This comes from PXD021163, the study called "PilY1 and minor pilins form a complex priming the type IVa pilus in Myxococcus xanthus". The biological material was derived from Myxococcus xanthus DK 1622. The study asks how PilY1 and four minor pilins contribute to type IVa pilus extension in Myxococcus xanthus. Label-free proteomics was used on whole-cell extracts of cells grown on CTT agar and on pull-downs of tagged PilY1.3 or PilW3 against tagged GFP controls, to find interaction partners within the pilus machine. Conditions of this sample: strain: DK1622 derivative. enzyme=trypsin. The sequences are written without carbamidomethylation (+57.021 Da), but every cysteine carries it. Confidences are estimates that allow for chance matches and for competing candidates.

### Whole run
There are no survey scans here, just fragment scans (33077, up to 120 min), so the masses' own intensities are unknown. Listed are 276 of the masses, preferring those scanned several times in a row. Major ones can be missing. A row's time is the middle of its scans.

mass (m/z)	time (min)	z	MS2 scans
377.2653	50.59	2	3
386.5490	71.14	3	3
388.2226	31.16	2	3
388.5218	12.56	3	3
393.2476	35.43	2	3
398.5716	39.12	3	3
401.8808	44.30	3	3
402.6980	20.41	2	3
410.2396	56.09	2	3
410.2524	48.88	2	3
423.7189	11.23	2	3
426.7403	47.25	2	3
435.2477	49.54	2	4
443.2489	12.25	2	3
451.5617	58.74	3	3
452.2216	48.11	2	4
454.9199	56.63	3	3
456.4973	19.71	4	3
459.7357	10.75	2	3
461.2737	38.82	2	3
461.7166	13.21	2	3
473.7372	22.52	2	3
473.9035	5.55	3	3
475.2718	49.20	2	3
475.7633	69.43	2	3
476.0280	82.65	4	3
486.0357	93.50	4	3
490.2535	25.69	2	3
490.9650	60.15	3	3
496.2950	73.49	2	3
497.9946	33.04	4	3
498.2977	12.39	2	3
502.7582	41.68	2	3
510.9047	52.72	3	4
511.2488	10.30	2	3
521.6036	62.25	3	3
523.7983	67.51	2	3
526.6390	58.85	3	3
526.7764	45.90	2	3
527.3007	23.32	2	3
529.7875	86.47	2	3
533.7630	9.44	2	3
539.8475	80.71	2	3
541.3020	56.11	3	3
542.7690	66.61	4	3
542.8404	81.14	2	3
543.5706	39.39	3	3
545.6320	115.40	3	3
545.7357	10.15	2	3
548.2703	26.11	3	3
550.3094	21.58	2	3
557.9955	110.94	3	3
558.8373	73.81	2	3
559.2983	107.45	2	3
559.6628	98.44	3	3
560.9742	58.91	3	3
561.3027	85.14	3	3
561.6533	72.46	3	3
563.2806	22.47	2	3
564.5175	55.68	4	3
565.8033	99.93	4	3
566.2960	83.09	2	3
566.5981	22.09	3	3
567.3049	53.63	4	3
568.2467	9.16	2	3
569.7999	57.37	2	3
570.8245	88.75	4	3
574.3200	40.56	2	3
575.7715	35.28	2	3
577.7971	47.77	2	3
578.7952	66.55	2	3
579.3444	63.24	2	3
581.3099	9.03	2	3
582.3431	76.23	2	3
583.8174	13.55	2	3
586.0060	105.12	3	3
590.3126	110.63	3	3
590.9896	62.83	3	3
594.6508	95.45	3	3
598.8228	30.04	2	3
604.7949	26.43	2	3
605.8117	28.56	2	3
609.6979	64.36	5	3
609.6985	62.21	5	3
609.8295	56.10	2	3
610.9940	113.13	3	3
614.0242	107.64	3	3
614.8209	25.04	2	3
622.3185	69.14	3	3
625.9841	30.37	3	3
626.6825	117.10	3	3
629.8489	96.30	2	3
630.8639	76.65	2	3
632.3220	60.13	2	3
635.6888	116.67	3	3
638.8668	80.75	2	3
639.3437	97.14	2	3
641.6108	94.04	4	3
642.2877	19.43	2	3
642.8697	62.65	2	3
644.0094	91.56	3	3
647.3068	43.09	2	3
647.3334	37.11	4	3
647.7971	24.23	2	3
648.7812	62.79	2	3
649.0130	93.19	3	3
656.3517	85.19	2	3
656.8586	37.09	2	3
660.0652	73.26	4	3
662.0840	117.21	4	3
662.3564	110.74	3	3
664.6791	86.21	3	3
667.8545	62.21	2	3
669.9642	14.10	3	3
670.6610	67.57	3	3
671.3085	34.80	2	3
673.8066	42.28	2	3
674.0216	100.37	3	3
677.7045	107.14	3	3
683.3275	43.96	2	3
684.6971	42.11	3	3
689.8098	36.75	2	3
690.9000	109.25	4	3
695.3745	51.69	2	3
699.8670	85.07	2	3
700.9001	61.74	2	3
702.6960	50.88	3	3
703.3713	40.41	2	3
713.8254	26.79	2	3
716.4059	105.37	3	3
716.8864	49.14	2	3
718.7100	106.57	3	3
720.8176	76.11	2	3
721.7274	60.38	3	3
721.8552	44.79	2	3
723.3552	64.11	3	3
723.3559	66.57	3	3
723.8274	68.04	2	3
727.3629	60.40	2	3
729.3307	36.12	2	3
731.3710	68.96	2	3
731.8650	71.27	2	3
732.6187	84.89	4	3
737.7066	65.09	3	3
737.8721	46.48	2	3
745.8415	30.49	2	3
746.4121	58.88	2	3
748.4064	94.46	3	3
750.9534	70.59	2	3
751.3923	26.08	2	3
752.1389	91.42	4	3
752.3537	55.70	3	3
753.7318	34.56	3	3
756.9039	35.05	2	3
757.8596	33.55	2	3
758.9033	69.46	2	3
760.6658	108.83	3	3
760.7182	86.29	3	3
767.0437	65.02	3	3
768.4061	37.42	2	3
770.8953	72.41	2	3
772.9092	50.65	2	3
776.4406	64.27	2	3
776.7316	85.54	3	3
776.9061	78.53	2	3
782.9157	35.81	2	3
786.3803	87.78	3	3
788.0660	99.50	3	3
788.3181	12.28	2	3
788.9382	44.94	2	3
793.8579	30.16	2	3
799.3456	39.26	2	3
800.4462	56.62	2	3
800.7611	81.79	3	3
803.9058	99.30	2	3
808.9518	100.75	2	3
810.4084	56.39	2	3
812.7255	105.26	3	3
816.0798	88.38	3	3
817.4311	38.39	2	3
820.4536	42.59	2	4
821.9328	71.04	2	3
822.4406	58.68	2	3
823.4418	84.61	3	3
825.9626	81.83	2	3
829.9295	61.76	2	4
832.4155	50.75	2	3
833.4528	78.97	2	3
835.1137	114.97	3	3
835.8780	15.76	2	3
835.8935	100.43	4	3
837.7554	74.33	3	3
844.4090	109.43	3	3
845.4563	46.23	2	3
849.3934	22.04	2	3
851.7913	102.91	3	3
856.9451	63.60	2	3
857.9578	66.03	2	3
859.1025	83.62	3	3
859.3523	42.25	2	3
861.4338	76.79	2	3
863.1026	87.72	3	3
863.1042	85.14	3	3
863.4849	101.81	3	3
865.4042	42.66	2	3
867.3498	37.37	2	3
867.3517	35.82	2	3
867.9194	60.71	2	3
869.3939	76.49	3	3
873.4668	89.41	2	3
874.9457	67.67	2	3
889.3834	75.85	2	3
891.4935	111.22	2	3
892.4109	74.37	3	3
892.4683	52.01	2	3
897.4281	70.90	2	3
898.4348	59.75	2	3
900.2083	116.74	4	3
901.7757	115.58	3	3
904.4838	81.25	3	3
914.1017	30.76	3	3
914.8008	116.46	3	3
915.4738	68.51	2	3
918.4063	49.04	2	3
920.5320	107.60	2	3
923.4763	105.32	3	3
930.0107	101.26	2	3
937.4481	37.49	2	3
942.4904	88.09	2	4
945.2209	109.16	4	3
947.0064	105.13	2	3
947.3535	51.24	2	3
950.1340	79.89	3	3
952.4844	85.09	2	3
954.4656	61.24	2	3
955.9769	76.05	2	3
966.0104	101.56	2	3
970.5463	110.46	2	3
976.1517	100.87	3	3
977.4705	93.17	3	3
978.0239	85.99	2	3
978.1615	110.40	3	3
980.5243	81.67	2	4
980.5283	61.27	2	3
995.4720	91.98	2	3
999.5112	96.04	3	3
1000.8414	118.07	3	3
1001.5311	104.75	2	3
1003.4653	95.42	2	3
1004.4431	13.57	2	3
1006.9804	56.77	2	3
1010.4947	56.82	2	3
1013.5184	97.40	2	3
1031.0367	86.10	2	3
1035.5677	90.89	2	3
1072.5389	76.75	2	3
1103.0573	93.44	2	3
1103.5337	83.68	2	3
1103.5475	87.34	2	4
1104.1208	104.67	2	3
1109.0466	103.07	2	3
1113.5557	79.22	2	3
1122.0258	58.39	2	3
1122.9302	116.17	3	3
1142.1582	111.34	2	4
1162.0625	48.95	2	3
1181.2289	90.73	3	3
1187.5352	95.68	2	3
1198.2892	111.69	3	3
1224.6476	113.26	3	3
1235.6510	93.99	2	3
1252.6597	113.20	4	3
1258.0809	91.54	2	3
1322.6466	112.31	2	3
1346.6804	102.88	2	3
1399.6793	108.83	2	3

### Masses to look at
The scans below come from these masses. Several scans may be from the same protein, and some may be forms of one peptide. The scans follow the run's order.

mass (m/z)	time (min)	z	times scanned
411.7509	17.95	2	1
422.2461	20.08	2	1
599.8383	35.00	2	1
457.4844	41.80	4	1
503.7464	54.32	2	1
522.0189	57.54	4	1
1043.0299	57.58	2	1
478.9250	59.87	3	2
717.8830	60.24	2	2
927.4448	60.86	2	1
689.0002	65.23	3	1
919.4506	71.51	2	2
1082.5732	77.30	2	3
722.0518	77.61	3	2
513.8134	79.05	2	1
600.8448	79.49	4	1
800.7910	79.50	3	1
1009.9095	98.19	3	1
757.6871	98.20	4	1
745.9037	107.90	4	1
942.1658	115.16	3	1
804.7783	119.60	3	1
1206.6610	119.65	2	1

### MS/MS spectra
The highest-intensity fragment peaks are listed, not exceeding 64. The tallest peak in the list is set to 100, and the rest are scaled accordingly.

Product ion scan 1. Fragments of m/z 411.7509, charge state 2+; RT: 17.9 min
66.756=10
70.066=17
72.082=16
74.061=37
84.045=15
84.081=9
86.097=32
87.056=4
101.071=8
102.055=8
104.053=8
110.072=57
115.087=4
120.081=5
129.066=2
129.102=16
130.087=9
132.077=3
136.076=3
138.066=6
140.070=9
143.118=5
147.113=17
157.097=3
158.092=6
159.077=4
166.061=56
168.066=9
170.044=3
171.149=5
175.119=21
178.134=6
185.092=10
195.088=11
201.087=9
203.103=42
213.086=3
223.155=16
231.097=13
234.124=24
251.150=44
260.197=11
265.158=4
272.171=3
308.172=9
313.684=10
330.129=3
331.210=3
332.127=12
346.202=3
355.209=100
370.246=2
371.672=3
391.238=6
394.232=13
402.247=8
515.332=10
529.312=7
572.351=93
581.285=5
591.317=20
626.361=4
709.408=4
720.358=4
Best match: IHGLAGVR [confident]
Source protein: Histidinol-phosphate aminotransferase (hisC, Q1D556)
Fragment matches: 355.209 y7^2 | 572.351 y6 | 110.072 Imm-H | 251.150 b2 | 86.097 Imm-L/I | 175.119 y1 | 72.082 Imm-V | 223.155 a2 | 129.102 internal GV-CO | 195.088 internal HG | 515.332 y5 | 308.172 b3 | 402.247 y4 | 101.071 internal AG-CO | 158.092 y1-NH3 | 709.408 y7 | 331.210 y3 | 157.097 internal GV | 129.066 internal AG

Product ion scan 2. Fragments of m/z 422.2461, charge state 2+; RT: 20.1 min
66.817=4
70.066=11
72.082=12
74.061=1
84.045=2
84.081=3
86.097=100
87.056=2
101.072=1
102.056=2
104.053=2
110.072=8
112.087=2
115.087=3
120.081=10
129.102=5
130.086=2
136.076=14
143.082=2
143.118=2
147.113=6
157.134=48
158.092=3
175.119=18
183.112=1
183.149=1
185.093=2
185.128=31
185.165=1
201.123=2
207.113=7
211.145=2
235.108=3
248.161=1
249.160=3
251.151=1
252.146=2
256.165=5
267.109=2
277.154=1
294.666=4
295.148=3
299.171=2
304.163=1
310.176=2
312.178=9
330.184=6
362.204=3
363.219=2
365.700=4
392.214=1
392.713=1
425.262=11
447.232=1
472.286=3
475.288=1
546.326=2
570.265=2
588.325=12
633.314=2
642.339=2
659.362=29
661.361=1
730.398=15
Best match: LAAYLHR [confident]
Source protein: Histidinol-phosphate aminotransferase (hisC, Q1D556)
Fragment matches: 86.097 Imm-L/I | 157.134 a2 | 185.128 b2 | 659.362 y5 | 175.119 y1 | 730.398 y6 | 136.076 Imm-Y | 588.325 y4 | 425.262 y3 | 312.178 y2 | 110.072 Imm-H | 207.113 internal AY-CO | 330.184 y5^2 | 256.165 b3 | 365.700 y6^2 | 294.666 y4^2 | 115.087 internal AA-CO | 249.160 internal YL-CO | 295.148 y2-NH3 | 235.108 internal AY | 158.092 y1-NH3 | 143.082 internal AA | 642.339 y5-NH3 | 112.087 Imm-R-NH3 | 251.151 internal LH | 277.154 internal YL
Apparently also in the isolation window: ALNALNTK, 2+, precursor 422.75. Ions: 147.113 y1 | 248.161 y2 | 299.171 b3 | 362.204 y3 | 475.288 y4 | 546.326 y5

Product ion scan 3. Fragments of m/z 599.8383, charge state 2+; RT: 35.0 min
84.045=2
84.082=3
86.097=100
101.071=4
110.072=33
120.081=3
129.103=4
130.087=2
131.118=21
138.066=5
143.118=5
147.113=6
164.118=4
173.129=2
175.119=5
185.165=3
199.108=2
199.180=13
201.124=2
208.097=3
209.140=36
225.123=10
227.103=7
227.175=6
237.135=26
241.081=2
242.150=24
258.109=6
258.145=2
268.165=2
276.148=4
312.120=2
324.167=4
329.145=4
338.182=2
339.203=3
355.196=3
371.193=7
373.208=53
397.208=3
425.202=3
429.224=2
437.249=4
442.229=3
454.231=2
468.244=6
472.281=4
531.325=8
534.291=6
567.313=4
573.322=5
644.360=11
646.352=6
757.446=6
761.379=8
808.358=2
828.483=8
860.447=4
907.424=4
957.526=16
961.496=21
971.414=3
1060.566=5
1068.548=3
Best match: IQEALATVPEK [confident]
Source protein: RNA polymerase sigma-E factor (rpoE, Q1CXJ7)
Fragment matches: 86.097 Imm-L/I | 373.208 y3 | 242.150 b2 | 957.526 y9 | 644.360 y6 | 225.123 b2-NH3 | 828.483 y8 | 371.193 b3 | 227.103 internal PE | 258.109 internal QE | 534.291 y10-H2O^2 | 147.113 y1 | 757.446 y7 | 573.322 y5 | 129.103 y1-H2O | 472.281 y4 | 329.145 internal QEA | 101.071 Imm-Q | 442.229 b4 | 355.196 y3-H2O | 84.082 Imm-K-NH3 | 425.202 b4-NH3 | 1068.548 y10-NH3 | 84.045 Imm-E-H2O | 201.124 internal TV | 173.129 internal TV-CO | 130.087 y1-NH3 | 199.108 internal PE-CO | 258.145 y2-H2O

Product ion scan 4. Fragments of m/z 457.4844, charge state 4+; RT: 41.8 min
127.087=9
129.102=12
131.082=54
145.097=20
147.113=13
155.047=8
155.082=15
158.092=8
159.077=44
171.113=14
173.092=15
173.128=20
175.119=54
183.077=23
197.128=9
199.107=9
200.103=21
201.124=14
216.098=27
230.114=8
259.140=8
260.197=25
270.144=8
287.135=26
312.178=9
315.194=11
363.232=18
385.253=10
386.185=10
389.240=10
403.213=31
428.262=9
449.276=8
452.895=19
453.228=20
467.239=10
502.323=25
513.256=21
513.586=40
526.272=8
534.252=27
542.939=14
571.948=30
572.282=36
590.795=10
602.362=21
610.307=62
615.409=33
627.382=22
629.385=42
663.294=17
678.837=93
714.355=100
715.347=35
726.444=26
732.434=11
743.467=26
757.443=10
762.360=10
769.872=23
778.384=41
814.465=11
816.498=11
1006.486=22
Best match: ISAQAHGRPFVEMPMR [confident]
Source protein: Histidinol-phosphate aminotransferase (hisC, Q1D556)
Fragment matches: 714.355 y12^2 | 678.837 y11^2 | 610.307 y10^2 | 131.082 internal SA-CO | 175.119 y1 | 159.077 internal SA | 778.384 y13^2 | 572.282 y15^3 iso1 | 403.213 y3 | 571.948 y15^3 | 534.252 y4 | 287.135 internal SAQ | 769.872 y13-NH3^2 | 1006.486 y8 | 200.103 internal AQ | 453.228 p-NH3^4 | 173.128 a2 | 452.895 y11^3 | 663.294 y5 | 201.124 b2 | 542.939 y14^3 | 386.185 y3-NH3 | 762.360 y6 | 158.092 y1-NH3
Apparently also in the isolation window: ATQIIELK, 2+, precursor 458.28. Ions: 147.113 y1 | 173.092 b2 | 260.197 y2 | 389.240 y3 | 502.323 y4 | 615.409 y5 | 743.467 y6

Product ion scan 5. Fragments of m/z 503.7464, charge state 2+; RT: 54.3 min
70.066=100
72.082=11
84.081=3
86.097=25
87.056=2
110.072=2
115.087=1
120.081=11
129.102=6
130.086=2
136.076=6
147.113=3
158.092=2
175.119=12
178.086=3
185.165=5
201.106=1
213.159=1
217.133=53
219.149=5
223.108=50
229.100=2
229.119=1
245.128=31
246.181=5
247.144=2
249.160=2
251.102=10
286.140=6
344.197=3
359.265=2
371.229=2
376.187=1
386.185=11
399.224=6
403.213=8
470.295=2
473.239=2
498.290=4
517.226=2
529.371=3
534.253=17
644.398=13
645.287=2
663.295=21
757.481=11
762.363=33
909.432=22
Against scan 4, the neutral mass is about 820.43 Da lighter. Shared peaks include scan 4's y1, y3, y4, y5 and y6.
Best match: PFVEMPMR [confident]
Source protein: Histidinol-phosphate aminotransferase (hisC, Q1D556)
Fragment matches: 70.066 Imm-P | 217.133 a2 | 762.363 y6 | 245.128 b2 | 909.432 y7 | 663.295 y5 | 534.253 y4 | 175.119 y1 | 120.081 Imm-F | 386.185 y3-NH3 | 72.082 Imm-V | 403.213 y3 | 219.149 internal FV-CO | 344.197 b3 | 229.100 internal MP | 645.287 y5-H2O | 247.144 internal FV | 517.226 y4-NH3 | 473.239 b4 | 158.092 y1-NH3 | 376.187 internal FVE | 201.106 internal MP-CO | 229.119 internal VE

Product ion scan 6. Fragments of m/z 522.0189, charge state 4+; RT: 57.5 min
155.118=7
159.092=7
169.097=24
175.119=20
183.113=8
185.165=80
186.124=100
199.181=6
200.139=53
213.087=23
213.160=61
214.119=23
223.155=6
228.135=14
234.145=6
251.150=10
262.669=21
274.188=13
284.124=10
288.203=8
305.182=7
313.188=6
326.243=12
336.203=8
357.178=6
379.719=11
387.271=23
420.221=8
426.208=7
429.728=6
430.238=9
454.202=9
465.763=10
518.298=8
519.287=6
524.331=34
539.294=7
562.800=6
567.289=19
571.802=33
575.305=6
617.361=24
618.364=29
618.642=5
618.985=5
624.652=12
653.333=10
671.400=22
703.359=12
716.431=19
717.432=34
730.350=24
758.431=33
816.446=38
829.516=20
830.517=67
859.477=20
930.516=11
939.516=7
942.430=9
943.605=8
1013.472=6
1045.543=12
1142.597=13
Best match: NVSGATHLYPDATSFHLVR [confident]
Source protein: Histidinol-phosphate aminotransferase (hisC, Q1D556)
Fragment matches: 186.124 a2 | 524.331 y4 | 571.802 y10^2 | 758.431 y6 | 214.119 b2 | 387.271 y3 | 671.400 y5 | 262.669 y4^2 | 175.119 y1 | 859.477 y7 | 274.188 y2 | 1142.597 y10 | 624.652 y17^3 | 1045.543 y9 | 930.516 y8 | 379.719 y6^2 | 284.124 b3-NH3 | 653.333 y11^2 | 465.763 y8^2 | 336.203 y5^2 | 562.800 y10-H2O^2
Apparently also in the isolation window: VLLVVNVASK, 2+, precursor 521.34. Ions: 213.160 b2 | 234.145 y2 | 305.182 y3 | 326.243 b3 | 617.361 y6 | 716.431 y7 | 829.516 y8

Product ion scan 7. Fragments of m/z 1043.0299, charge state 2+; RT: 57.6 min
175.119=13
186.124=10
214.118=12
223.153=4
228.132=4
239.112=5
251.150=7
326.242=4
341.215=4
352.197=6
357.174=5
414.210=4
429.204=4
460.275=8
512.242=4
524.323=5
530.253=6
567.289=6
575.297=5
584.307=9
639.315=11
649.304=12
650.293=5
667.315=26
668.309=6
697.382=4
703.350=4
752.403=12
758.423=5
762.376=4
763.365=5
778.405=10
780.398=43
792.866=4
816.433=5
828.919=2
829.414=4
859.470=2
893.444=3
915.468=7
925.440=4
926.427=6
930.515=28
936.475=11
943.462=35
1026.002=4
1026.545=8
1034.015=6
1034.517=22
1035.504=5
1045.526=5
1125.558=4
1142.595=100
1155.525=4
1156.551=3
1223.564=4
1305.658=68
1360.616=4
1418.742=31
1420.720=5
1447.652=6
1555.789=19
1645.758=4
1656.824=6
Same neutral mass as scan 6, at another charge and at about the same time. The peaks in common include that scan's b2, y1, y4, y6, y7, y8, y9 and y10.
Best match: NVSGATHLYPDATSFHLVR [confident]
Source protein: Histidinol-phosphate aminotransferase (hisC, Q1D556)
Fragment matches: 1142.595 y10 | 1305.658 y11 | 780.398 b8 | 943.462 b9 | 1418.742 y12 | 930.515 y8 | 667.315 b7 | 1034.517 p-NH3^2 | 1555.789 y13 | 175.119 y1 | 752.403 a8 | 214.118 b2 | 649.304 b7-H2O | 639.315 a7 | 936.475 y17^2 | 778.405 y13^2 | 186.124 a2 | 915.468 a9 | 251.150 internal HL | 352.197 internal THL | 530.253 b6 | 926.427 b9-NH3 | 1656.824 y14 | 1034.015 p-H2O^2 | 650.293 b7-NH3 | 763.365 b8-NH3 | 239.112 internal TH | 524.323 y4 | 1045.526 y9 | 758.423 y6 | 414.210 internal HLY | 762.376 b8-H2O | 429.204 b5 | 223.153 internal HL-CO | 512.242 b6-H2O | 925.440 b9-H2O | 829.414 y14^2 iso1 | 1125.558 y10-NH3 | 1155.525 b11 | 859.470 y7 | 828.919 y14^2

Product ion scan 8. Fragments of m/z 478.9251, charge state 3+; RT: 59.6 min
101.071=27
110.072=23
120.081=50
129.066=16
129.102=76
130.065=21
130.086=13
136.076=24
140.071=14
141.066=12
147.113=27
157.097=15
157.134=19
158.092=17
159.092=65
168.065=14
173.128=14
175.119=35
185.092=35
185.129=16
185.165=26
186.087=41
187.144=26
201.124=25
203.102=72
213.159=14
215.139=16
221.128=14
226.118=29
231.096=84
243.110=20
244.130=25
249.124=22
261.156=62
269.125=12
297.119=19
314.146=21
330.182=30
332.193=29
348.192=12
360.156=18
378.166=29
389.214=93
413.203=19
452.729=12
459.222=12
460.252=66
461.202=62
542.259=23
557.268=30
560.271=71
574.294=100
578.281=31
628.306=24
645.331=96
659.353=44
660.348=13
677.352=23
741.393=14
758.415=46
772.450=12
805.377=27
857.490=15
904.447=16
Best match: TEFTVVLANAGANK [confident]
Source protein: Large ribosomal subunit protein bL12 (rplL, Q1D7U4)
Fragment matches: 574.294 y6 | 645.331 y7 | 389.214 y4 | 231.096 b2 | 129.102 y1-H2O | 203.102 a2 | 560.271 b5-H2O | 460.252 y5 | 461.202 b4-H2O | 261.156 y2 | 120.081 Imm-F | 758.415 y8 | 186.087 internal AN | 578.281 b5 | 557.268 y6-NH3 | 330.182 internal FTV-H2O | 378.166 b3 | 332.193 y3 | 101.071 internal AG-CO | 147.113 y1 | 185.165 internal VL-CO | 244.130 y2-NH3 | 201.124 internal TV | 628.306 y7-NH3 | 677.352 b6 | 249.124 internal FT | 314.146 internal ANAG | 243.110 internal NAG | 157.134 internal LA-CO | 360.156 b3-H2O | 158.092 internal AN-CO | 185.129 internal LA | 129.066 internal AG | 857.490 y9 | 173.128 internal TV-CO | 741.393 y8-NH3 | 221.128 internal FT-CO | 213.159 internal VL | 130.086 y1-NH3 | 348.192 internal FTV

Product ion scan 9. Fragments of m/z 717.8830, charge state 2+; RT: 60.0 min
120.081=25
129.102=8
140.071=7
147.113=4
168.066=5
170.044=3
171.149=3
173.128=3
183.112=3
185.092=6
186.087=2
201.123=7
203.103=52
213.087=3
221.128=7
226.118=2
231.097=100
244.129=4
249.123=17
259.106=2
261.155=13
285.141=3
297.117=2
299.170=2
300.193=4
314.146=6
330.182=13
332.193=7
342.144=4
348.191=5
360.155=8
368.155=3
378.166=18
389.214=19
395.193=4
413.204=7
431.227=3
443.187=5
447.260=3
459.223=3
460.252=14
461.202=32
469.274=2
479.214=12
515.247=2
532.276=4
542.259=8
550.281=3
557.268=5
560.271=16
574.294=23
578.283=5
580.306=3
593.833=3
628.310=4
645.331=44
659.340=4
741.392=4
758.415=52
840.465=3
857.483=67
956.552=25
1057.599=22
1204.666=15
Same neutral mass as scan 8, at another charge and at about the same time. The peaks in common include that scan's y2, y3, y4, y5, y6, y7, y8 and y9.
Best match: TEFTVVLANAGANK [confident]
Source protein: Large ribosomal subunit protein bL12 (rplL, Q1D7U4)
Fragment matches: 231.097 b2 | 857.483 y9 | 758.415 y8 | 203.103 a2 | 645.331 y7 | 461.202 b4-H2O | 120.081 Imm-F | 956.552 y10 | 574.294 y6 | 1057.599 y11 | 389.214 y4 | 378.166 b3 | 249.123 internal FT | 560.271 b5-H2O | 1204.666 y12 | 460.252 y5 | 261.155 y2 | 330.182 internal FTV-H2O | 479.214 b4 | 360.155 b3-H2O | 129.102 y1-H2O | 221.128 internal FT-CO | 201.123 internal TV | 332.193 y3 | 314.146 internal ANAG | 348.191 internal FTV | 578.283 b5 | 557.268 y6-NH3 | 659.340 b6-H2O | 628.310 y7-NH3 | 244.129 y2-NH3 | 147.113 y1 | 741.392 y8-NH3 | 300.193 internal TVV | 213.087 b2-H2O | 840.465 y9-NH3 | 447.260 internal FTVV | 183.112 internal TV-H2O | 173.128 internal TV-CO | 593.833 y12-H2O^2 | 186.087 internal AN | 299.170 internal LAN

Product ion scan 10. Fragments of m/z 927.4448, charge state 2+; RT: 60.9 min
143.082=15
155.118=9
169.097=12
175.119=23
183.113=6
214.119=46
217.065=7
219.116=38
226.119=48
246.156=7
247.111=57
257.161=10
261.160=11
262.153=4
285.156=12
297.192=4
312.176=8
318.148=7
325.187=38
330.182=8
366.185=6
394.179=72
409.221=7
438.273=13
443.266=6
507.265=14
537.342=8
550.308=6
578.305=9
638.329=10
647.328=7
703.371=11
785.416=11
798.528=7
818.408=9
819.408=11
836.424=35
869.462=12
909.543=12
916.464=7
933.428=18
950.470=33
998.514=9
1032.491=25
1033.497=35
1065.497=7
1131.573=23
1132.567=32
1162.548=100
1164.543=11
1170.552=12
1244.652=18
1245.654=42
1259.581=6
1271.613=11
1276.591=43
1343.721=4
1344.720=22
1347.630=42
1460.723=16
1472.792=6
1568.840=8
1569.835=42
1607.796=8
Best match: M[+15.9949]VFLANPDNPTGTAFSR [confident]
Source protein: Histidinol-phosphate aminotransferase (hisC, Q1D556)
Fragment matches: 1162.548 y11 | 394.179 b3 | 247.111 b2 | 1276.591 y12 | 1347.630 y13 | 219.116 a2 | 836.424 y8 | 950.470 y9 | 175.119 y1 | 1460.723 y14 | 507.265 b4 | 261.160 internal FL | 819.408 y8-NH3 | 638.329 y6 | 578.305 b5 | 818.408 y8-H2O | 330.182 b3-CH4SO | 1607.796 y15 | 409.221 y3 | 1065.497 y10 | 550.308 a5 | 183.113 b2-CH4SO | 1259.581 y12-NH3 | 366.185 a3 | 443.266 b4-CH4SO | 262.153 y2
Apparently also in the isolation window: AAAAPQVLVVDDTEQVAR, 2+, precursor 927.00. Ions: 143.082 b2 | 214.119 b3 | 246.156 y2 | 285.156 b4 | 703.371 y6 | 933.428 y8 | 1032.491 y9 | 1244.652 y11 | 1343.721 y12 | 1568.840 y14

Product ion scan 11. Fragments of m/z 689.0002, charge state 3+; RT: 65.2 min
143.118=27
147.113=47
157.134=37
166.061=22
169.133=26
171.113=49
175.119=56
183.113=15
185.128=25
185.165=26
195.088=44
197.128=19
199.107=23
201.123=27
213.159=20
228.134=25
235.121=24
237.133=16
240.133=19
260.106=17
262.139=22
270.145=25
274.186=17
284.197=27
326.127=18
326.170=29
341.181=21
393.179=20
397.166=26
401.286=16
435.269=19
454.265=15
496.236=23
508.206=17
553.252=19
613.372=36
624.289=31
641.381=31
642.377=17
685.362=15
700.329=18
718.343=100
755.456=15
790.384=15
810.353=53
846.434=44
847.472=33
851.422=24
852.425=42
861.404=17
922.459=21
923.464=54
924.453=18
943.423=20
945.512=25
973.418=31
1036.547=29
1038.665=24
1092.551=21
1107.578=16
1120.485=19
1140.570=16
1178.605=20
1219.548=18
Best match: HGMAVGAADYFVKPLDMDK [confident]
Source protein: Response regulator (MXAN_4645, Q1D3G2)
Fragment matches: 718.343 y6 | 810.353 b9 | 147.113 y1 | 195.088 b2 | 846.434 y7 | 624.289 b7 | 973.418 b10 | 326.170 internal PLD | 397.166 b4 | 228.134 internal AVG | 945.512 y8 | 496.236 b5 | 262.139 y2 | 393.179 y3 | 1120.485 b11 | 553.252 b6 | 326.127 b3 | 1219.548 b12 | 700.329 y6-H2O | 508.206 y4 | 260.106 internal GMA | 454.265 internal KPLD

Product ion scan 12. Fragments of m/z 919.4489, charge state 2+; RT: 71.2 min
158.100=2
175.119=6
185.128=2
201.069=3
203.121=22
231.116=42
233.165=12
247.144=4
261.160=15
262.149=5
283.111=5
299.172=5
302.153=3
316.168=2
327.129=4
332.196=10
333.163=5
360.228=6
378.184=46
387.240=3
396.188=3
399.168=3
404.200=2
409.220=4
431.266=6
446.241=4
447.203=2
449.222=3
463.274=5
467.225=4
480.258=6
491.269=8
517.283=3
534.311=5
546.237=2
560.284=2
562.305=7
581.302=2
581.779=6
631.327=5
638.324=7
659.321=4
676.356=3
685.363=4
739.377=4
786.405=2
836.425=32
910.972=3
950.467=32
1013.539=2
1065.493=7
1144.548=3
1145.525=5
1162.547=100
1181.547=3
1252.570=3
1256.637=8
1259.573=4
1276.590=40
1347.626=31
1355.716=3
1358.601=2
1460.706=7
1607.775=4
Compared with scan 10, the neutral mass is about 15.99 Da lighter. Recurring here: that scan's y8, y9, y10, y11, y12, y13, y14 and y15. Shifted by that mass: scan 10's b2 to 231.116, b3 to 378.184, b4 to 491.269, b5 to 562.305.
Best match: MVFLANPDNPTGTAFSR [confident]
Source protein: Histidinol-phosphate aminotransferase (hisC, Q1D556)
Fragment matches: 1162.547 y11 | 378.184 b3 | 231.116 b2 | 1276.590 y12 | 836.425 y8 | 950.467 y9 | 1347.626 y13 | 203.121 a2 | 261.160 internal FL | 233.165 internal FL-CO | 332.196 internal FLA | 491.269 b4 | 562.305 b5 | 1065.493 y10 | 638.324 y6 | 1460.706 y14 | 581.779 y11^2 | 175.119 y1 | 360.228 internal VFL | 431.266 internal VFLA | 480.258 y4 | 534.311 a5 | 262.149 y2 | 463.274 a4 | 1145.525 y11-NH3 | 299.172 internal LAN | 327.129 internal NPD | 409.220 y3 | 1259.573 y12-NH3 | 446.241 internal FLAN | 1607.775 y15 | 659.321 b6-NH3 | 739.377 y7 | 247.144 internal VF | 467.225 y9-NH3^2 | 1144.548 y11-H2O | 676.356 b6 | 581.302 y5 | 185.128 internal LA

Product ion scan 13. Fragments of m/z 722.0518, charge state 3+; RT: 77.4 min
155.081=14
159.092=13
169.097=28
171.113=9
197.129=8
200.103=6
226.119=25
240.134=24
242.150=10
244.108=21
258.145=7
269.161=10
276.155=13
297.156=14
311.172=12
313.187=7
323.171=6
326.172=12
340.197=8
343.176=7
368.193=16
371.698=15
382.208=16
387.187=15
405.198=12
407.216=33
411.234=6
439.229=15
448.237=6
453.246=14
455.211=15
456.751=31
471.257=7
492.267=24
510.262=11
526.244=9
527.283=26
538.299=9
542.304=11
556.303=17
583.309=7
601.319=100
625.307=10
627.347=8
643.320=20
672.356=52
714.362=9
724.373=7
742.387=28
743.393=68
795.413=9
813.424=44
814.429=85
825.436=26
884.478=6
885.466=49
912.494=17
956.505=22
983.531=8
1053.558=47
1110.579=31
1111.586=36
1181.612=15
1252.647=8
Best match: WGVSAAAVAVAAGPAAAAAPVEEK [confident]
Source protein: Large ribosomal subunit protein bL12 (rplL, Q1D7U4)
Fragment matches: 601.319 y5 | 814.429 y8 | 743.393 y7 | 672.356 y6 | 885.466 y9 | 1053.558 y11 | 813.424 b9 | 1111.586 b13 | 1110.579 y12 | 169.097 internal PA | 742.387 b8 | 527.283 y11^2 | 226.119 internal AGP | 240.134 internal PAA | 956.505 y10 | 244.108 b2 | 643.320 b7 | 912.494 b10 | 382.208 internal PAAAA | 1181.612 y13 | 387.187 y3-H2O | 455.211 internal PVEE | 297.156 internal AAGP | 453.246 internal PAAAAA | 155.081 internal GP | 159.092 Imm-W | 276.155 y2 | 405.198 y3 | 326.172 internal PVE | 311.172 internal PAAA | 242.150 internal AAV | 625.307 b7-H2O | 171.113 internal AV | 795.413 b9-H2O | 983.531 b11 | 1252.647 y14 | 197.129 internal PV | 313.187 internal AAAV | 724.373 b8-H2O | 258.145 y2-H2O | 343.176 b3 | 583.309 y5-H2O | 200.103 internal AAG

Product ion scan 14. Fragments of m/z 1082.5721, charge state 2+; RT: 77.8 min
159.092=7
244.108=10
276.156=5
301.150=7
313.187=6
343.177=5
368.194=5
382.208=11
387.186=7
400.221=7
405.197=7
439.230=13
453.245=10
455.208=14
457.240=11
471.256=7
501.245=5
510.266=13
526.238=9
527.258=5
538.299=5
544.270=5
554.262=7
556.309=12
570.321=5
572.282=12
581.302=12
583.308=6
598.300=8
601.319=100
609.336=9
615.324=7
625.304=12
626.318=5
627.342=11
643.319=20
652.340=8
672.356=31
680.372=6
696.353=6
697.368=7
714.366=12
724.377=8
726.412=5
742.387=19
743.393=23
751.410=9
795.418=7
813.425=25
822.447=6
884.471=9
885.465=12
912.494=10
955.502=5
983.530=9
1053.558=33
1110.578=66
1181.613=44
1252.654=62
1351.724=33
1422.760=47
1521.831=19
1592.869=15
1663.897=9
Same neutral mass as scan 13, at another charge and at about the same time. Shared peaks include scan 13's y5, y6, y7, y9, y11, y12, y13 and y14.
Best match: WGVSAAAVAVAAGPAAAAAPVEEK [fairly confident]
Source protein: Large ribosomal subunit protein bL12 (rplL, Q1D7U4)
Fragment matches: 601.319 y5 | 1110.578 y12 | 1252.654 y14 | 1422.760 y16 | 1181.613 y13 | 1351.724 y15 | 1053.558 y11 | 672.356 y6 | 813.425 b9 | 743.393 y7 | 643.319 b7 | 1521.831 y17 | 742.387 b8 | 1592.869 y18 | 625.304 b7-H2O | 885.465 y9 | 572.282 b6 | 382.208 internal PAAAA | 912.494 b10 | 453.245 internal PAAAAA | 244.108 b2 | 1663.897 y19 | 983.530 b11 | 724.377 b8-H2O | 387.186 y3-H2O | 301.150 internal SAAA | 795.418 b9-H2O | 615.324 a7 | 159.092 Imm-W | 405.197 y3 | 583.308 y5-H2O | 313.187 internal AAAV | 501.245 b5 | 343.177 b3 | 276.156 y2

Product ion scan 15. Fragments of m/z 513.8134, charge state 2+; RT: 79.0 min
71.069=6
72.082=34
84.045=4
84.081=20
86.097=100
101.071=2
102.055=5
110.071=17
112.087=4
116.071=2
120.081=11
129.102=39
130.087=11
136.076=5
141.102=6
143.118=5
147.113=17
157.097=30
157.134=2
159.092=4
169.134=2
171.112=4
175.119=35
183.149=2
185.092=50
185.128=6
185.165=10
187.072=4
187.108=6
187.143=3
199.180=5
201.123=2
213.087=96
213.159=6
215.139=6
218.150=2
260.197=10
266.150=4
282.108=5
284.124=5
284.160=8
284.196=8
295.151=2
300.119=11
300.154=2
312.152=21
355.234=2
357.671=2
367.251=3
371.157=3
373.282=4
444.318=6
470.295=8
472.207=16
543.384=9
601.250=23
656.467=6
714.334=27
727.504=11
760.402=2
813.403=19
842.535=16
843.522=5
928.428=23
Best match: SPDALVALLK [confident]
Source protein: UDP-N-acetylenolpyruvoylglucosamine reductase (murB, Q1D0T2)
Fragment matches: 86.097 Imm-L/I | 213.087 internal PD | 185.092 b2 | 129.102 y1-H2O | 72.082 Imm-V | 157.097 a2 | 84.081 Imm-K-NH3 | 147.113 y1 | 842.535 y8 | 300.119 b3 | 130.087 y1-NH3 | 727.504 y7 | 260.197 y2 | 185.165 internal LV-CO | 543.384 y5 | 470.295 y9^2 | 284.196 internal ALV | 213.159 internal LV | 444.318 y4 | 185.128 internal AL | 656.467 y6 | 143.118 internal VA-CO | 284.124 internal PDA | 282.108 b3-H2O | 373.282 y3 | 171.112 internal VA | 187.072 internal DA | 371.157 b4 | 300.154 internal DAL | 157.134 internal AL-CO | 355.234 internal ALVA

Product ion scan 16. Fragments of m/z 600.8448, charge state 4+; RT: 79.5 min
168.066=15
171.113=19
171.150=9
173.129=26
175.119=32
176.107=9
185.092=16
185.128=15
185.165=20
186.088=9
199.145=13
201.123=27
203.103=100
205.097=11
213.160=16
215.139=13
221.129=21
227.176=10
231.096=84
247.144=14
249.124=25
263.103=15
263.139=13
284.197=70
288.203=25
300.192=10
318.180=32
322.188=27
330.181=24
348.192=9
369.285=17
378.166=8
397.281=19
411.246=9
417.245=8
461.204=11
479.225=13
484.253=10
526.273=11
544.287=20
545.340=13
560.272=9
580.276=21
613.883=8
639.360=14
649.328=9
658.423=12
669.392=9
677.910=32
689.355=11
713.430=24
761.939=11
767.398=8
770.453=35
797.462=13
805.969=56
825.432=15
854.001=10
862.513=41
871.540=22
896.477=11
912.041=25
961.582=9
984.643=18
Best match: TEFTVVLANAGANKINVIKEIR [confident]
Source protein: Large ribosomal subunit protein bL12 (rplL, Q1D7U4)
Fragment matches: 203.103 a2 | 231.096 b2 | 284.197 internal VLA | 805.969 y15^2 | 862.513 y16^2 | 770.453 y14^2 | 677.910 y12^2 | 175.119 y1 | 201.123 internal TV | 173.129 internal TV-CO | 912.041 y17^2 | 288.203 y2 | 249.124 internal FT | 713.430 y13^2 | 330.181 internal FTV-H2O | 871.540 y7 | 221.129 internal FT-CO | 185.165 internal VL-CO | 213.160 internal VL | 185.128 internal LA | 797.462 y15-NH3^2 | 199.145 internal VV | 545.340 y4 | 658.423 y5 | 761.939 y14-NH3^2 | 461.204 b4-H2O | 854.001 y16-NH3^2 | 300.192 internal TVV | 961.582 y18^2 | 560.272 b5-H2O | 669.392 y12-NH3^2 | 348.192 internal FTV | 186.088 internal AN | 171.150 internal VV-CO | 613.883 y10^2 | 417.245 y3 | 378.166 b3

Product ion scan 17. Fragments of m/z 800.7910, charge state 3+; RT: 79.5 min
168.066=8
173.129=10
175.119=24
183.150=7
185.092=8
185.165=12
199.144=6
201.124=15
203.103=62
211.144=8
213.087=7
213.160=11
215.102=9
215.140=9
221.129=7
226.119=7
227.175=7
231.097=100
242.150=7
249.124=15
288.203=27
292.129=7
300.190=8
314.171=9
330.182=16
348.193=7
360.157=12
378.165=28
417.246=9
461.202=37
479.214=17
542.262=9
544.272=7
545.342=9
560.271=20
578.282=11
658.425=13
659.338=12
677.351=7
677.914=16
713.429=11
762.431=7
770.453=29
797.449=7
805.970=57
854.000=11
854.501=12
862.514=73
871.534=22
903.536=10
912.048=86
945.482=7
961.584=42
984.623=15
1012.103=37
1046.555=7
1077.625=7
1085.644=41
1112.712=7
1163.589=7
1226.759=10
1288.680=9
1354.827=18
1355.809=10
The same neutral mass as scan 16, at another charge and at about the same time. Recurring here: that scan's y7, y12^2, y13^2, y14^2, y15^2, y16^2, y17^2 and y18^2.
Best match: TEFTVVLANAGANKINVIKEIR [confident]
Source protein: Large ribosomal subunit protein bL12 (rplL, Q1D7U4)
Fragment matches: 231.097 b2 | 912.048 y17^2 | 862.514 y16^2 | 203.103 a2 | 805.970 y15^2 | 961.584 y18^2 | 1085.644 y20^2 | 1012.103 y19^2 | 461.202 b4-H2O | 770.453 y14^2 | 378.165 b3 | 288.203 y2 | 175.119 y1 | 871.534 y7 | 560.271 b5-H2O | 1354.827 y12 | 479.214 b4 | 330.182 internal FTV-H2O | 677.914 y12^2 | 249.124 internal FT | 201.124 internal TV | 984.623 y8 | 658.425 y5 | 854.501 y7-NH3 | 360.157 b3-H2O | 659.338 b6-H2O | 185.165 internal VL-CO | 854.000 y16-NH3^2 | 713.429 y13^2 | 578.282 b5 | 213.160 internal VL | 903.536 y17-NH3^2 | 1226.759 y10 | 173.129 internal TV-CO | 545.342 y4 | 417.246 y3 | 300.190 internal TVV | 221.129 internal FT-CO | 348.193 internal FTV | 1112.712 y9 | 1046.555 b10 | 213.087 b2-H2O | 797.449 y15-NH3^2 | 677.351 b6 | 199.144 internal VV

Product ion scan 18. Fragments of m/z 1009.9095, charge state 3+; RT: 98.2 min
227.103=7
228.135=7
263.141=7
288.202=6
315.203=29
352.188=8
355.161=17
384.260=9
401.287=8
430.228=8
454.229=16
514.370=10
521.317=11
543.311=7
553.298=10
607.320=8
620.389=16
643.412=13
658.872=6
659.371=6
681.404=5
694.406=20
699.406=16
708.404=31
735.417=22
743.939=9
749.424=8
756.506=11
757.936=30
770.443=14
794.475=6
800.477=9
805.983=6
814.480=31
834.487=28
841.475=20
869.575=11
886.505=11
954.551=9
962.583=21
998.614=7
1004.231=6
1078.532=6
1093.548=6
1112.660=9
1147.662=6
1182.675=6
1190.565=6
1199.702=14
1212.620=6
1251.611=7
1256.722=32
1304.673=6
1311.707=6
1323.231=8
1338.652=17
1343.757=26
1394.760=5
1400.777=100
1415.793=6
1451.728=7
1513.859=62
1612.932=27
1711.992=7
Best match: KLAAHVDVKPEQVVLGSGSNELIELLIR [confident]
Source protein: Histidinol-phosphate aminotransferase (hisC, Q1D556)
Fragment matches: 1400.777 y13 | 1513.859 y14 | 1256.722 y11 | 708.404 b13^2 | 814.480 b15^2 | 757.936 b14^2 | 834.487 b8 | 1612.932 y15 | 1343.757 y12 | 735.417 b7 | 962.583 b9 | 355.161 internal PEQ | 699.406 b13-H2O^2 | 620.389 b6 | 454.229 internal PEQV | 1199.702 y10 | 643.412 y5 | 886.505 b17^2 | 756.506 y6 | 521.317 b5 | 869.575 y7 | 553.298 internal PEQVV | 514.370 y4 | 1112.660 y9 | 384.260 b4 | 401.287 y3 | 749.424 b14-NH3^2 | 228.135 internal QV | 1711.992 y16 | 998.614 y8 | 227.103 internal PE | 659.371 b12^2 iso1 | 288.202 y2 | 1182.675 y10-NH3 | 1004.231 p-NH3^3 | 658.872 b12^2 | 1415.793 b13
Apparently also in the isolation window: VKESSGPFGFNAATGTYEDLLAAGVIDPAK, 3+, precursor 1009.18. Ions: 315.203 y3 | 430.228 y4 | 543.311 y5 | 770.443 y8 | 841.475 y9

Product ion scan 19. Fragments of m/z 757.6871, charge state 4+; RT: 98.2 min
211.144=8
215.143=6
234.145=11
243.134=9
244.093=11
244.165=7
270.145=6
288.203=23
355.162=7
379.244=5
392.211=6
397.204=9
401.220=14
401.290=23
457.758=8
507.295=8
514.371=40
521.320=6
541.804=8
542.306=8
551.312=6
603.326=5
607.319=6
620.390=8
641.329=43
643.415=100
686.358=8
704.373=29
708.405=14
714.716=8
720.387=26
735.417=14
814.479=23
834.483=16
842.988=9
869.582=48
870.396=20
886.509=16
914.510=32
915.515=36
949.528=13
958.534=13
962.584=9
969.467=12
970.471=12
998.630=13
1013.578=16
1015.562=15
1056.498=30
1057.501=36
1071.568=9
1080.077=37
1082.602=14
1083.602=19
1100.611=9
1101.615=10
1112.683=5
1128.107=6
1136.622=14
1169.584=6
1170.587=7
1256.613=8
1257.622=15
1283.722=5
The same neutral mass as scan 18, in a different charge state and at about the same time. Recurring here: scan 18's b15^2, b17^2, y2, y3, y4, y5, y7 and y8.
Best match: KLAAHVDVKPEQVVLGSGSNELIELLIR [confident]
Source protein: Histidinol-phosphate aminotransferase (hisC, Q1D556)
Fragment matches: 643.415 y5 | 869.582 y7 | 514.371 y4 | 1080.077 b21^2 | 720.387 b21^3 | 814.479 b15^2 | 401.290 y3 | 288.203 y2 | 886.509 b17^2 | 834.483 b8 | 1015.562 b20^2 | 1136.622 b22^2 | 735.417 b7 | 708.405 b13^2 | 998.630 y8 | 958.534 b19^2 | 949.528 b19-H2O^2 | 244.093 internal NE | 243.134 internal EL | 842.988 b16^2 | 962.584 b9 | 1071.568 b21-NH3^2 | 620.390 b6 | 355.162 internal PEQ | 521.320 b5 | 1128.107 b22-NH3^2
Apparently also in the isolation window: GRFELTPLVSLSVNDPFYSK, 3+, precursor 757.07. Ions: 234.145 y2 | 603.326 b5 | 641.329 y5 | 704.373 b6 | 870.396 y7 | 914.510 b8 | 969.467 y8 | 1013.578 b9 | 1056.498 y9 | 1100.611 b10 | 1169.584 y10 | 1256.613 y11

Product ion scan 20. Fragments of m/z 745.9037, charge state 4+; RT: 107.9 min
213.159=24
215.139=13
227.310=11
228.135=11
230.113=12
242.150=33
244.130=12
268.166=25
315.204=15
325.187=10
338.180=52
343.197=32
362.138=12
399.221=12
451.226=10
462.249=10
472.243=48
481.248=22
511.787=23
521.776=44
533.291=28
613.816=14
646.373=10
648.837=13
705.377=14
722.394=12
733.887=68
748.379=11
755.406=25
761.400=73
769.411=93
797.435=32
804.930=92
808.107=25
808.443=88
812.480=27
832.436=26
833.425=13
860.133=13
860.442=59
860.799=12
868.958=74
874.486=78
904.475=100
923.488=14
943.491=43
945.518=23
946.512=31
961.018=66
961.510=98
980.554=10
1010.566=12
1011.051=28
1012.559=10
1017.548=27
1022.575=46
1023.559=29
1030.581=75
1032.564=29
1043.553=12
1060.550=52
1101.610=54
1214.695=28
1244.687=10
Best match: TRMPFNLTVLAQAAGLAALEDTEHVRR [fairly confident]
Source protein: Histidinol-phosphate aminotransferase (hisC, Q1D556)
Fragment matches: 904.475 y17^2 | 961.510 b8 | 769.411 y14^2 | 804.930 y15^2 | 868.958 y16^2 | 733.887 y13^2 | 961.018 y18^2 | 860.442 b7 | 1060.550 b9 | 472.243 b8-H2O^2 | 521.776 b9-H2O^2 | 943.491 b8-H2O | 242.150 internal AGL | 797.435 y6 | 1032.564 a9 | 832.436 y23^3 | 213.159 internal VL | 481.248 b8^2 | 705.377 y12^2 | 648.837 y11^2 | 215.139 internal LT | 399.221 y6^2 | 1043.553 b9-NH3 | 1010.566 y19^2 | 722.394 b13^2 | 228.135 internal NL | 1244.687 b11
Apparently also in the isolation window: SVGVVANQPAVLAGVLDIDASIK, 3+, precursor 746.09. Ions: 244.130 b3 | 343.197 b4 | 533.291 y5 | 646.373 y6 | 755.406 b8 | 761.400 y7 | 874.486 y8 | 1030.581 y10 | 1101.610 y11 | 1214.695 y12

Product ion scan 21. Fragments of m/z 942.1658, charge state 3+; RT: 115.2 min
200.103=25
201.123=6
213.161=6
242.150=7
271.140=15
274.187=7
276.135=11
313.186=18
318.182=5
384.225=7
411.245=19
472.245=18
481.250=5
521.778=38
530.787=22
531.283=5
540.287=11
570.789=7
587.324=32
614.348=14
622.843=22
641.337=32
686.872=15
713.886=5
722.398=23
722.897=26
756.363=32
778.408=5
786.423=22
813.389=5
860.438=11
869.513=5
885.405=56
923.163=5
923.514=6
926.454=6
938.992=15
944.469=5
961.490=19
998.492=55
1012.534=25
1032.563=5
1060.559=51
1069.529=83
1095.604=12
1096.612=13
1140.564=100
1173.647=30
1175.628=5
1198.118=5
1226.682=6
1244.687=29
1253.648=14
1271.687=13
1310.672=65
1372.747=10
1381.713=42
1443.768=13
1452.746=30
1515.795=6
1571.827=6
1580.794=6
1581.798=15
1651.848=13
Relative to scan 20, this peptide measures about 156.11 Da lighter. The peaks in common include that scan's b7, b8, b8^2, b9, b11 and b13^2. Shifted by that mass, divided by the ion's charge: scan 20's y6 to 641.337 (y5 here), y11^2 to 570.789 (y10^2 here).
Best match: TRMPFNLTVLAQAAGLAALEDTEHVR [confident]
Source protein: Histidinol-phosphate aminotransferase (hisC, Q1D556)
Fragment matches: 1140.564 y10 | 1069.529 y9 | 1310.672 y12 | 885.405 y7 | 998.492 y8 | 1060.559 b9 | 1381.713 y13 | 521.778 b9-H2O^2 | 587.324 b10^2 | 641.337 y5 | 756.363 y6 | 1452.746 y14 | 1173.647 b10 | 1244.687 b11 | 722.897 b13^2 iso1 | 200.103 internal AQ | 722.398 b13^2 | 786.423 b15^2 | 530.787 b9^2 | 622.843 b11^2 | 411.245 y3 | 961.490 b8 | 313.186 internal LAQ | 472.245 b8-H2O^2 | 686.872 b12^2 | 271.140 internal AQA | 1253.648 y11 | 1443.768 b13 | 1651.848 y16 | 860.438 b7 | 540.287 y4 | 1372.747 b12 | 242.150 internal AGL | 384.225 internal LAQA | 570.789 y10^2 | 274.187 y2 | 1580.794 y15 | 1226.682 b11-H2O | 201.123 internal TV | 1571.827 b15 | 213.161 internal VL | 481.250 b8^2 | 944.469 b8-NH3 | 713.886 b13-NH3^2 | 1032.563 a9

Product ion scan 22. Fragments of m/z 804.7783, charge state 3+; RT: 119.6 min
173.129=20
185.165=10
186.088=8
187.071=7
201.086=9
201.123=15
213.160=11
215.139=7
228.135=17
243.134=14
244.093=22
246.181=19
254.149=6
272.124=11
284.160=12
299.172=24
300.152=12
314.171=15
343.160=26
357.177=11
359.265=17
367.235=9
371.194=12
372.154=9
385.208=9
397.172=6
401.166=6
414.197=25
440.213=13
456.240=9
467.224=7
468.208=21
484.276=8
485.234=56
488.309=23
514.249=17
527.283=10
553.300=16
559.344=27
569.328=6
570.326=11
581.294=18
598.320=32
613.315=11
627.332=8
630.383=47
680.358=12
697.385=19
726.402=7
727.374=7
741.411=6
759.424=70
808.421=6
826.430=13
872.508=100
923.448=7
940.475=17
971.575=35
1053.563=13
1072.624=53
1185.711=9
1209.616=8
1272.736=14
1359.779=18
Best match: ADLNAIVDQLSSLTVLEAAELVK [confident]
Source protein: Large ribosomal subunit protein bL12 (rplL, Q1D7U4)
Fragment matches: 872.508 y8 | 759.424 y7 | 485.234 b5 | 1072.624 y10 | 630.383 y6 | 971.575 y9 | 598.320 b6 | 559.344 y5 | 343.160 internal DLN | 414.197 b4 | 299.172 internal LNA | 488.309 y4 | 244.093 internal DQ | 468.208 b5-NH3 | 173.129 internal LS-CO | 246.181 y2 | 697.385 b7 | 1359.779 y13 | 581.294 b6-NH3 | 228.135 internal LN | 940.475 b9 | 359.265 y3 | 201.123 internal LS | 314.171 internal LEA | 243.134 internal LE | 1272.736 y12 | 1053.563 b10 | 300.152 b3 | 680.358 b7-NH3 | 357.177 internal DQL | 570.326 a6 | 213.160 internal IV | 272.124 internal EAA | 185.165 internal IV-CO | 385.208 internal LEAA | 1185.711 y11 | 201.086 internal EA | 186.088 internal NA | 1209.616 b12-H2O | 215.139 internal LT | 923.448 b9-NH3 | 467.224 b5-H2O | 187.071 b2 | 397.172 b4-NH3 | 741.411 y7-H2O | 401.166 internal EAAE

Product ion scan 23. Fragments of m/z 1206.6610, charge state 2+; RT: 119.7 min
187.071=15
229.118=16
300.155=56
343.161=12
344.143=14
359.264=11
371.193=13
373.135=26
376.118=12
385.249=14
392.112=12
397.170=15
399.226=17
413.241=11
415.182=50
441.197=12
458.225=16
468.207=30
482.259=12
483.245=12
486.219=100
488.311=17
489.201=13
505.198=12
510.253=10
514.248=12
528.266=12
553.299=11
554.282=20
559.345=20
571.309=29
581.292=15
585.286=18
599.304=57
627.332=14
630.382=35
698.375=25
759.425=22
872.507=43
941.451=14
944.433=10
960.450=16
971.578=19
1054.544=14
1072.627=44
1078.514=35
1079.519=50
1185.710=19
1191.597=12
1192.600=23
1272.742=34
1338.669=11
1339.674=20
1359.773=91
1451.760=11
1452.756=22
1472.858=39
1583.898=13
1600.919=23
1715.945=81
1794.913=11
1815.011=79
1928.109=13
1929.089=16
The same neutral mass as scan 22, at another charge and at about the same time. The peaks in common include that scan's y6, y7, y8, y9, y10, y11, y12 and y13.
Best match: ADLNAIVDQLSSLTVLEAAELVK [confident]
Source protein: Large ribosomal subunit protein bL12 (rplL, Q1D7U4)
Fragment matches: 1359.773 y13 | 1715.945 y16 | 1815.011 y17 | 300.155 b3 | 1072.627 y10 | 872.507 y8 | 1472.858 y14 | 630.382 y6 | 1272.742 y12 | 468.207 b5-NH3 | 1600.919 y15 | 759.425 y7 | 559.345 y5 | 971.578 y9 | 1185.710 y11 | 399.226 internal AIVD | 488.311 y4 | 229.118 internal DL | 581.292 b6-NH3 | 397.170 b4-NH3 | 187.071 b2 | 1583.898 y15-NH3 | 1928.109 y18 | 343.161 internal DLN | 413.241 internal VLEA | 359.264 y3

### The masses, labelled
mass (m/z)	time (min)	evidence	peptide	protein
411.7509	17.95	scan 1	IHGLAGVR	hisC
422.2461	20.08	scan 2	LAAYLHR	hisC
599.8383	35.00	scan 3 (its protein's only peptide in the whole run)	IQEALATVPEK	rpoE (rests on one peptide)
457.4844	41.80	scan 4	ISAQAHGRPFVEMPMR	hisC
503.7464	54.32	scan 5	PFVEMPMR	hisC
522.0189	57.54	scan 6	NVSGATHLYPDATSFHLVR	hisC
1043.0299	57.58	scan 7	NVSGATHLYPDATSFHLVR	hisC
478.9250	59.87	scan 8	TEFTVVLANAGANK	rplL
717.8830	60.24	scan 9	TEFTVVLANAGANK	rplL
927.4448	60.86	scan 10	M[+15.9949]VFLANPDNPTGTAFSR	hisC
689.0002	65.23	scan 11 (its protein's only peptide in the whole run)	HGMAVGAADYFVKPLDMDK	Response regulator (Q1D3G2) (rests on one peptide)
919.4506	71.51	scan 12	MVFLANPDNPTGTAFSR	hisC
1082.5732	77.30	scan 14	WGVSAAAVAVAAGPAAAAAPVEEK	rplL
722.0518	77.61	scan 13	WGVSAAAVAVAAGPAAAAAPVEEK	rplL
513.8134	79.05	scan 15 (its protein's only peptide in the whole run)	SPDALVALLK	murB (rests on one peptide)
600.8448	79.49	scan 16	TEFTVVLANAGANKINVIKEIR	rplL
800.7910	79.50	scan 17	TEFTVVLANAGANKINVIKEIR	rplL
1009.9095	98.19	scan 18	KLAAHVDVKPEQVVLGSGSNELIELLIR	hisC
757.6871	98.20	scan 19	KLAAHVDVKPEQVVLGSGSNELIELLIR	hisC
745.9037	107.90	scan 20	TRMPFNLTVLAQAAGLAALEDTEHVRR	hisC
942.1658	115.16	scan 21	TRMPFNLTVLAQAAGLAALEDTEHVR	hisC
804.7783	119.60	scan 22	ADLNAIVDQLSSLTVLEAAELVK	rplL
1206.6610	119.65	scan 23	ADLNAIVDQLSSLTVLEAAELVK	rplL

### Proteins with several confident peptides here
- Scans 1, 2, 4, 5, 6, 7, 10, 12, 18, 19, 20 and 21: 9 peptides of Histidinol-phosphate aminotransferase (hisC, Q1D556). These scans cover residues 55-101, 122-137, 157-173, 226-233 and 243-276 of its 363 residues.
- Scans 8, 9, 13, 14, 16, 17, 22 and 23: 4 peptides of Large ribosomal subunit protein bL12 (rplL, Q1D7U4). These scans cover residues 2-24 and 30-75 of its 122 residues.